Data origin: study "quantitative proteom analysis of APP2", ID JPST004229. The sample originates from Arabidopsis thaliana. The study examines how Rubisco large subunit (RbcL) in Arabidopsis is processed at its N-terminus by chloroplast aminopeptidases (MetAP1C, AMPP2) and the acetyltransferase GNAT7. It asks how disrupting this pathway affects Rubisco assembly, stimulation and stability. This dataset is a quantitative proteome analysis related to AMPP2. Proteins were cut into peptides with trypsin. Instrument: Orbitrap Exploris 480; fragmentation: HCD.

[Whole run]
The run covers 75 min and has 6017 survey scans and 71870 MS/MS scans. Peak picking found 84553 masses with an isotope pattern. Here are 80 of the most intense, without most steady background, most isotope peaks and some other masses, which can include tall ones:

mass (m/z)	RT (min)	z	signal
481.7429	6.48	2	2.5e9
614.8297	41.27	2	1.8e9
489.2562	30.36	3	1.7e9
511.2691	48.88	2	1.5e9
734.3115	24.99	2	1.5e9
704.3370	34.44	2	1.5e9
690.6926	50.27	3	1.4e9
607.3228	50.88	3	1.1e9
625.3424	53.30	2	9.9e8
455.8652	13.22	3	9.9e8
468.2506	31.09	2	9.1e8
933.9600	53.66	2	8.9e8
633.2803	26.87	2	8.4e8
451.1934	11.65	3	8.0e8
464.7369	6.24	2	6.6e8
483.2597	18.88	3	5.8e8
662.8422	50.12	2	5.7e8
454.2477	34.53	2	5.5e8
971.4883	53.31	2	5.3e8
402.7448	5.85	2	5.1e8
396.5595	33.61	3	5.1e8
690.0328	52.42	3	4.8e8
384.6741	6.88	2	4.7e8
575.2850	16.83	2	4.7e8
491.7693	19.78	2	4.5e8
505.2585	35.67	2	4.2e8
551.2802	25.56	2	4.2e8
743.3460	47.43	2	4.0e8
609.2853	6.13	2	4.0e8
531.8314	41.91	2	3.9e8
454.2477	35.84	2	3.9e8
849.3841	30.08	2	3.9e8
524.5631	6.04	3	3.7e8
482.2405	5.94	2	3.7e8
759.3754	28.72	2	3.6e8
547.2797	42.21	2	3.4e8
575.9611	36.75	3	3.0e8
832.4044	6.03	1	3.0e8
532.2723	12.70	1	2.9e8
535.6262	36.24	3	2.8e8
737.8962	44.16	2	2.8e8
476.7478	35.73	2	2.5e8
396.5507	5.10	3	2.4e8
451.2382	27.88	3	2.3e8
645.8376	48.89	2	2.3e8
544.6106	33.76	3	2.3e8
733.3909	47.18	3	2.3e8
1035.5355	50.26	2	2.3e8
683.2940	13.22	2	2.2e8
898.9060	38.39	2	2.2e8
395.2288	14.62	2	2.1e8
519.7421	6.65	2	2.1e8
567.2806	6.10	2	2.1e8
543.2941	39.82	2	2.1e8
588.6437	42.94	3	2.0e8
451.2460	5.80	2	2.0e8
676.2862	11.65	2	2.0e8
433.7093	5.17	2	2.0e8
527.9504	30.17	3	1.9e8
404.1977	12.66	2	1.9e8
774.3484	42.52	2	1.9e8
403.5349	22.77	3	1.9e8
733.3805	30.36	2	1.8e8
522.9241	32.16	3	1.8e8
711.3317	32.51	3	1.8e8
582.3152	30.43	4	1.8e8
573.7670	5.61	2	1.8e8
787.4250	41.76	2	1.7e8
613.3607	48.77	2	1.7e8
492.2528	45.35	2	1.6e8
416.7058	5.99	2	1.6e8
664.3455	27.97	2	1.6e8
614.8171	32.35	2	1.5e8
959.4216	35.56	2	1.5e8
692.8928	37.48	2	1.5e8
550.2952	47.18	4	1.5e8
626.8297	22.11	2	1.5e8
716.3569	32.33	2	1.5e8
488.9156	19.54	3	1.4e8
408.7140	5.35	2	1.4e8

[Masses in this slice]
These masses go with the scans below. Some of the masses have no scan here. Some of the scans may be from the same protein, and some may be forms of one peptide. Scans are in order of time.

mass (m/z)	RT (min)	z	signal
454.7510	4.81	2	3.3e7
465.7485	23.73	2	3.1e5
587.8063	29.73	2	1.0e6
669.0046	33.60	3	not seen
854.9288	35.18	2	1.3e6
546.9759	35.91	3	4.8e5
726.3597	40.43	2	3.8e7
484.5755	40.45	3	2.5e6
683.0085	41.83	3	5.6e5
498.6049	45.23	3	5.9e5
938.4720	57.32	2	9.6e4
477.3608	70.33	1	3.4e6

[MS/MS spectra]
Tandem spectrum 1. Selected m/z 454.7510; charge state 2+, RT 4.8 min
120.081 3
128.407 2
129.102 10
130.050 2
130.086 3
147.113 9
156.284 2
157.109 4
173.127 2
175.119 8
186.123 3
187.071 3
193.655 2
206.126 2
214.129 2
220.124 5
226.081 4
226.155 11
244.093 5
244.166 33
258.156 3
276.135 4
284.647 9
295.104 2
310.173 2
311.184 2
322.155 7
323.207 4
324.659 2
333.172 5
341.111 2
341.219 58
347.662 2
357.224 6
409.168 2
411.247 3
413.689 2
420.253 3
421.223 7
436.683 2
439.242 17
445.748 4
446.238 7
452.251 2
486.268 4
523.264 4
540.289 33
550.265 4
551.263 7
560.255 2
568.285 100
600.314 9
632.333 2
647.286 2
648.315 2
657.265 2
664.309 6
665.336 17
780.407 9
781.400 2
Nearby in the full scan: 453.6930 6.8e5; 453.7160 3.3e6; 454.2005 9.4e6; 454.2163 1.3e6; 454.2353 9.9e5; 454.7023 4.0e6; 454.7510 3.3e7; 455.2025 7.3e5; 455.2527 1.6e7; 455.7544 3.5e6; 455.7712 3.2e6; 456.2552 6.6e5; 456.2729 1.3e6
Ions assigned:
mz,ion
129.102,y_1-H2O
130.086,y_1-NH3
147.113,y_1
214.129,b_2
220.124,b_4^2+
226.155,y_2-H2O
244.166,y_2
276.135,b_5-NH3^2+
284.647,b_5^2+
311.184,b_3
323.207,y_3-H2O
324.659,b_6-NH3^2+
333.172,b_6^2+
341.219,y_3
411.247,a_4
439.242,b_4
445.748,precursor-H2O^2+
446.238,precursor-NH3^2+
452.251,y_4-H2O
540.289,a_5
551.263,b_5-NH3
568.285,b_5
648.315,b_6-NH3
665.336,b_6
Proposed sequence: RGPQEPPK
ID confidence: 0.99
Source protein: Photosystem I reaction center subunit VI-1, chloroplastic (PSAH1, Q9SUI7) (or a close relative)
Apparently also in the isolation window: GGENEVM(ox)R (2+, m/z 454.20): y_1 175.119, b_3 244.093, y_2 322.155, y_3 421.223, y_4 550.265, y_5 664.309

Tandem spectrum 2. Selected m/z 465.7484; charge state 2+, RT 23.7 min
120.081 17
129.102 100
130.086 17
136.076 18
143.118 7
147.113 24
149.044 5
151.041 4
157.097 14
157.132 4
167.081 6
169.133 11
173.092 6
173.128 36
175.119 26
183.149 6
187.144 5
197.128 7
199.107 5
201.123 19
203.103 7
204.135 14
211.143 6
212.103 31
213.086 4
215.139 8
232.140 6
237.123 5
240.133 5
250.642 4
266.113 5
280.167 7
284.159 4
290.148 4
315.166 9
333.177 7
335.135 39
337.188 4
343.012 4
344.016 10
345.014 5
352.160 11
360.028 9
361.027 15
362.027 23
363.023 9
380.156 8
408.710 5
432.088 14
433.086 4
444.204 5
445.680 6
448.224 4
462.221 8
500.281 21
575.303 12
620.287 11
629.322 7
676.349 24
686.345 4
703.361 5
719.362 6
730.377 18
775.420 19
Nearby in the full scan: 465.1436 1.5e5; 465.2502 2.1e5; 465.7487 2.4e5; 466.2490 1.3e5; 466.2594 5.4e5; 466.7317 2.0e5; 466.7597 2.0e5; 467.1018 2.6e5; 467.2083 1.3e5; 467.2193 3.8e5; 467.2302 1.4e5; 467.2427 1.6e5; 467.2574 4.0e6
Ions assigned:
mz,ion
173.128,a_2
175.119,y_1
201.123,b_2
250.642,y_4^2+
284.159,b_3-H2O
290.148,y_2
315.166,y_5^2+
500.281,y_4
629.322,y_5
730.377,y_6
Proposed sequence: SLTEPIDR
ID confidence: 0.95
Source protein: SufE-like protein 2, chloroplastic (SUFE2, Q9FXE3) (or a close relative)
Apparently also in the isolation window: GVVTLEEGK (2+, m/z 466.26): y_1 147.113, b_2 157.097, y_2 204.135, y_3 333.177, y_4 462.221, y_5 575.303, y_6 676.349, y_7 775.420

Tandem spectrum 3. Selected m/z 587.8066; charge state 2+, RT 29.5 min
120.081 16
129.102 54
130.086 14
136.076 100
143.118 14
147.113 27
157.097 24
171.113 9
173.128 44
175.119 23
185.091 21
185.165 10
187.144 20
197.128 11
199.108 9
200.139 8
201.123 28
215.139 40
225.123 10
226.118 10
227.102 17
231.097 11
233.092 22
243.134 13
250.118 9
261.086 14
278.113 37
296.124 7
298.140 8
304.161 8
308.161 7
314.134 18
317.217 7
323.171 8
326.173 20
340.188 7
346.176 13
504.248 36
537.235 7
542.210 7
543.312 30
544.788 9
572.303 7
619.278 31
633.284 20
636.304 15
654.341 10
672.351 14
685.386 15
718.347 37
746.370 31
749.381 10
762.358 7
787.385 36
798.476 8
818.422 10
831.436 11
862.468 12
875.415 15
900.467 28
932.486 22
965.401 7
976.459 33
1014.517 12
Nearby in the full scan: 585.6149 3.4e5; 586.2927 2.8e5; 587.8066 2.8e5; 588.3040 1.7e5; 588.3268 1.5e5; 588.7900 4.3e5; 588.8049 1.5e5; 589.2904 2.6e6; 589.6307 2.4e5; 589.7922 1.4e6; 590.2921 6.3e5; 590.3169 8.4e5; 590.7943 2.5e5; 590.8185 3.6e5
Ions assigned:
mz,ion
175.119,y_1
215.139,a_2
225.123,b_2-H2O
243.134,b_2
326.173,b_3-H2O
504.248,y_5
619.278,y_6
718.347,y_7
831.436,y_8
932.486,y_9
Proposed sequence: EITIVDASNGR
ID confidence: 0.99
Source protein: Cytochrome f (petA, P56771)

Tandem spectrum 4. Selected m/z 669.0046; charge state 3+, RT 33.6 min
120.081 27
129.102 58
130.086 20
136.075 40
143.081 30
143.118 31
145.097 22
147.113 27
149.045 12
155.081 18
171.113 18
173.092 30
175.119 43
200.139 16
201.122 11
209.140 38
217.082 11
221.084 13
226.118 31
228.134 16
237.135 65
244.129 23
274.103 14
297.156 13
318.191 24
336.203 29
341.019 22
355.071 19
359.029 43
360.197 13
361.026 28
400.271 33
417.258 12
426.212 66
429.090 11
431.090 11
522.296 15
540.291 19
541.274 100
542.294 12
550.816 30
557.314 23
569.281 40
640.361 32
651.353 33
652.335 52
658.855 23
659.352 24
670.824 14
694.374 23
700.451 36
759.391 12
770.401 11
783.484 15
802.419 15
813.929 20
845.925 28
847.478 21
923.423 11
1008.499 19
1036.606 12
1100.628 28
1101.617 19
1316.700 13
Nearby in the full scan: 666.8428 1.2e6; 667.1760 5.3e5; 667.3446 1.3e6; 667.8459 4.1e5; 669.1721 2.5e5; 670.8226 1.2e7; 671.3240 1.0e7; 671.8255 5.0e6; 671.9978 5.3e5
Ions assigned:
mz,ion
143.081,b_2
175.119,y_1
226.118,b_3-H2O
244.129,b_3
274.103,int SEG
297.156,b_4-H2O
417.258,y_3
550.816,y_10^2+
658.855,y_12^2+
659.352,y_12^2+ isotope
694.374,y_13^2+
700.451,y_6
783.484,y_7-CH4SO
802.419,y_15^2+
813.929,y_16-CH4SO^2+
845.925,y_16^2+
847.478,y_7
1100.628,y_10
1316.700,y_12
Proposed sequence: AATASSEASEGPVM(ox)GLINKR
ID confidence: 0.99
Source protein: hypothetical protein (At1g27090, A0A178W3A8)

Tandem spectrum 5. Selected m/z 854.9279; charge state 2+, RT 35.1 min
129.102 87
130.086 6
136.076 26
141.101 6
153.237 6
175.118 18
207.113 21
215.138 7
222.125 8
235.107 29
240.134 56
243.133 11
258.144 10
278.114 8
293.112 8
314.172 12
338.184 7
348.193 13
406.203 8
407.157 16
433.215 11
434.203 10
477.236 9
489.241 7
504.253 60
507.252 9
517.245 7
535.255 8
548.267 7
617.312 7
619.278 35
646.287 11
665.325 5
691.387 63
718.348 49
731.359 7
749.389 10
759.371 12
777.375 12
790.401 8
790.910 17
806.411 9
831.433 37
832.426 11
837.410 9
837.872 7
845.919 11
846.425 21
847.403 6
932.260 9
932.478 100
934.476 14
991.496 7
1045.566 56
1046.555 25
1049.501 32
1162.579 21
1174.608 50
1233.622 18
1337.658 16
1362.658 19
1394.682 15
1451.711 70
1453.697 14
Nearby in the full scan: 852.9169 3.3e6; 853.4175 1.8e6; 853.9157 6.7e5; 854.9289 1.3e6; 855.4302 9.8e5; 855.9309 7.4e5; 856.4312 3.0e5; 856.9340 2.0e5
Compared with scan 3, this peptide measures about 534.24 Da heavier. Recurring here: scan 3's y_1, y_5, y_6, y_7, y_8 and y_9. Shifted by that mass: scan 3's b_2 to 777.375 (b_7 here).
Ions assigned:
mz,ion
136.076,immonium Y
175.118,y_1
215.138,int IT
240.134,b_2-H2O
243.133,int EI
258.144,b_2
278.114,int GGY
293.112,int YE
407.157,int GGYE
433.215,y_4
504.253,y_5
507.252,a_5
517.245,b_5-H2O
535.255,b_5
619.278,y_6
646.287,b_6-H2O
718.348,y_7
759.371,b_7-H2O
777.375,b_7
790.401,y_15^2+
831.433,y_8
845.919,precursor-H2O^2+
846.425,precursor-NH3^2+
932.478,y_9
991.496,b_9
1045.566,y_10
1174.608,y_11
1337.658,y_12
1394.682,y_13
1451.711,y_14
Proposed sequence: EKGGYEITIVDASNGR
ID confidence: 0.99
Source protein: Cytochrome f (petA, P56771)

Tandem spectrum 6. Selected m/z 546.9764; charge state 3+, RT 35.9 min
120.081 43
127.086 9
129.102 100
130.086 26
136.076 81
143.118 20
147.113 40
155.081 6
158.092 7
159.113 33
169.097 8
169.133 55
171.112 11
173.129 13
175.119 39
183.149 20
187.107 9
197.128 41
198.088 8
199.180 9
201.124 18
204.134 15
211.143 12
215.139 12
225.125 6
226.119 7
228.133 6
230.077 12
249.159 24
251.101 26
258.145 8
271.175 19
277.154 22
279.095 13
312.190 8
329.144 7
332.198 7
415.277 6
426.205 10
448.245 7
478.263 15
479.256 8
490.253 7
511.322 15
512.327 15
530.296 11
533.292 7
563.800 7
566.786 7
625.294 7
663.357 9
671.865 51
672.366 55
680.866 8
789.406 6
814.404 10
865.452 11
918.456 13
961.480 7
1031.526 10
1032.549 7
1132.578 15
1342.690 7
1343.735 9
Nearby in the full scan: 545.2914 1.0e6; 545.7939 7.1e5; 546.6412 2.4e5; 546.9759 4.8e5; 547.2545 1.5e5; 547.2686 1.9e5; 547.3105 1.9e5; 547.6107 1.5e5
Ions assigned: none
Proposed sequence: no peptide assigned

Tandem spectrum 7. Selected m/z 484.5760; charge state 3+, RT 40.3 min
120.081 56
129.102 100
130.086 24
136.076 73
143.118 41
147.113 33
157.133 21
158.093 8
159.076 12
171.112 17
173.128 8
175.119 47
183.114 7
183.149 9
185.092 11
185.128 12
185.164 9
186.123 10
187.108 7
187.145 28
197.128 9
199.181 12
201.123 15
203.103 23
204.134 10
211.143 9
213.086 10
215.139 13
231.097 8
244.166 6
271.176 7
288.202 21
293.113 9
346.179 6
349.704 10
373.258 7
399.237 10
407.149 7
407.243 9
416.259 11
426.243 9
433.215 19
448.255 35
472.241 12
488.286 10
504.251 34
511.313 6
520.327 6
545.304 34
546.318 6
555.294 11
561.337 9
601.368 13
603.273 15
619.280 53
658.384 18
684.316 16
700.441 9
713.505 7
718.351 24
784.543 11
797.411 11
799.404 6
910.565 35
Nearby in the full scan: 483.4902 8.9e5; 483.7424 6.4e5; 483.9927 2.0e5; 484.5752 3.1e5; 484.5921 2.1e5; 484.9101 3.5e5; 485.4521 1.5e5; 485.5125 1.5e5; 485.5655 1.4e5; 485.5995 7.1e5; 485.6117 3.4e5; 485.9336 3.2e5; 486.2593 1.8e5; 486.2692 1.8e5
Against scan 5, this peptide measures about 257.14 Da lighter. The peaks in common include that scan's y_1, y_4, y_5, y_6 and y_7.
Ions assigned:
mz,ion
136.076,immonium Y
158.093,y_1-NH3
175.119,y_1
346.179,y_3
407.149,b_4
433.215,y_4
504.251,y_5
603.273,b_6-H2O
619.280,y_6
718.351,y_7
Proposed sequence: GGYEITIVDASNGR
ID confidence: 0.99
Source protein: Cytochrome f (petA, P56771)

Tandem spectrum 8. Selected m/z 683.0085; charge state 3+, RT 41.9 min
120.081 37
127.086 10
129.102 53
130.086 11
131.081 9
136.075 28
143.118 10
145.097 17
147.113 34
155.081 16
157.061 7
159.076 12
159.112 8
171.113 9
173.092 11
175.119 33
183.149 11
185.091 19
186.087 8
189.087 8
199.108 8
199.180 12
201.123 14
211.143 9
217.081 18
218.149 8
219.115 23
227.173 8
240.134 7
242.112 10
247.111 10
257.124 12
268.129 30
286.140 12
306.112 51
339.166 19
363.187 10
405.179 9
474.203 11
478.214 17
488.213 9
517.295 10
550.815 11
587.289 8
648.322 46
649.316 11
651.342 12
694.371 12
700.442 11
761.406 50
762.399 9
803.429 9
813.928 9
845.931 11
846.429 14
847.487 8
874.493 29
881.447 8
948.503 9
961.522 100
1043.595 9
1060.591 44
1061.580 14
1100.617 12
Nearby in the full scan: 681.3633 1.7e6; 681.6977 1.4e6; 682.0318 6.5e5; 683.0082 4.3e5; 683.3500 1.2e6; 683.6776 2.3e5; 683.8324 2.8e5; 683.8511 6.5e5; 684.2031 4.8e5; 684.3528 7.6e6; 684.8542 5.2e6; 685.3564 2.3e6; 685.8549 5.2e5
Against scan 4, this peptide measures about 42.01 Da heavier. Shared peaks include that scan's y_1, y_6, y_7, y_10, y_10^2+, y_13^2+ and y_16^2+. Moved by the same mass: that scan's b_2 to 185.091, b_3 to 286.140.
Ions assigned:
mz,ion
175.119,y_1
185.091,b_2
268.129,b_3-H2O
286.140,b_3
339.166,b_4-H2O
550.815,y_10^2+
694.371,y_13^2+
700.442,y_6
813.928,y_16-CH4SO^2+
845.931,y_16^2+
846.429,y_16^2+ isotope
847.487,y_7
881.447,y_17^2+
1043.595,y_9
1100.617,y_10
Proposed sequence: (ac)-AATASSEASEGPVM(ox)GLINKR
ID confidence: 0.90
Source protein: hypothetical protein (At1g27090, A0A178W3A8)
Apparently also in the isolation window: SAM(ox)VSIIGLDSEK (2+, m/z 683.35): y_1 147.113, b_2 159.076, b_3 306.112, y_3 363.187, b_4 405.179, y_4 478.214, y_6 648.322, y_7 761.406, y_8 874.493, y_9 961.522, y_10 1060.591

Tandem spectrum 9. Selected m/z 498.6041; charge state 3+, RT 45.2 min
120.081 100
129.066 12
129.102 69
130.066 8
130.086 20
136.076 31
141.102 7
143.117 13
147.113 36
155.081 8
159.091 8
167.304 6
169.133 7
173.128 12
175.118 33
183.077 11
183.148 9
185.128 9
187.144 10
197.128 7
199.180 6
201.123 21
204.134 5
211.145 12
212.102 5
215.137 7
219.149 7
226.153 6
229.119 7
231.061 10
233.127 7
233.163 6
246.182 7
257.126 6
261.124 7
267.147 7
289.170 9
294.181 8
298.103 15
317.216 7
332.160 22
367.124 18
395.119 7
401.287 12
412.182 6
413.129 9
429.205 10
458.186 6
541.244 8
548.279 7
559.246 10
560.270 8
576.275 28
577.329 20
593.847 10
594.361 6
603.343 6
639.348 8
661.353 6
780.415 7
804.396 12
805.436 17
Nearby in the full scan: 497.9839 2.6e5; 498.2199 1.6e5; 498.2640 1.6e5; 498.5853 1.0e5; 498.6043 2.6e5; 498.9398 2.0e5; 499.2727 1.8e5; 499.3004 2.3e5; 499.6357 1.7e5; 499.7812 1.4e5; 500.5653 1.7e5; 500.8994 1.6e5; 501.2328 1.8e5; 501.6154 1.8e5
Ions assigned:
mz,ion
120.081,immonium F
129.102,y_1-H2O
130.086,y_1-NH3
136.076,immonium Y
147.113,y_1
246.182,y_2
289.170,y_5^2+
317.216,y_3
332.160,int PYA
412.182,b_4-NH3
429.205,b_4
548.279,a_5
559.246,b_5-NH3
576.275,b_5
577.329,y_5
804.396,b_7
805.436,y_7
Proposed sequence: KGENFIDLPYAVK
ID confidence: 0.99
Source protein: Glycoprotease 2 (GCP2, A0A7G2F056)

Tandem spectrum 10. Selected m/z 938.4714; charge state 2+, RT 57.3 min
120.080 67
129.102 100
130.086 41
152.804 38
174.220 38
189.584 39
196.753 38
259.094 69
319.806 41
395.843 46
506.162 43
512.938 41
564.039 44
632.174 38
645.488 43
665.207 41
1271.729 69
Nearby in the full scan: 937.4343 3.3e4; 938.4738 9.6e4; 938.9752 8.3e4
Ions assigned:
mz,ion
129.102,y_1-H2O
130.086,y_1-NH3
506.162,b_4
1271.729,y_13
Proposed sequence: NDEM(ox)VGISELAALIAGEK
ID confidence: 0.60
Source protein: Protein ECERIFERUM 2 (CER2, Q39048), if the peptide is right

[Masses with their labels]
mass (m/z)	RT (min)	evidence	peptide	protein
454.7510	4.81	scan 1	RGPQEPPK	PSAH1 (or a close relative)
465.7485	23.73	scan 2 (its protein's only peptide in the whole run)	SLTEPIDR	SUFE2 (or a close relative) (rests on one peptide)
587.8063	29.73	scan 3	EITIVDASNGR	petA
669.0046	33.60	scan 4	AATASSEASEGPVM(ox)GLINKR	hypothetical protein (A0A178W3A8)
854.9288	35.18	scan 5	EKGGYEITIVDASNGR	petA
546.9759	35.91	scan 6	unassigned	-
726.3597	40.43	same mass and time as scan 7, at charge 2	GGYEITIVDASNGR	petA
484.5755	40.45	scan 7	GGYEITIVDASNGR	petA
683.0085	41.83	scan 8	(ac)-AATASSEASEGPVM(ox)GLINKR	hypothetical protein (A0A178W3A8)
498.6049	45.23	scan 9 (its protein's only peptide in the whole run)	KGENFIDLPYAVK	GCP2 (rests on one peptide)
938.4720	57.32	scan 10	NDEM(ox)VGISELAALIAGEK (uncertain)	CER2, if the peptide is right
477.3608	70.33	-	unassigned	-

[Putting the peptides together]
- Scans 3, 5 and 7: 3 peptides of Cytochrome f (petA, P56771). These scans cover residues 221-236 of its 320 residues.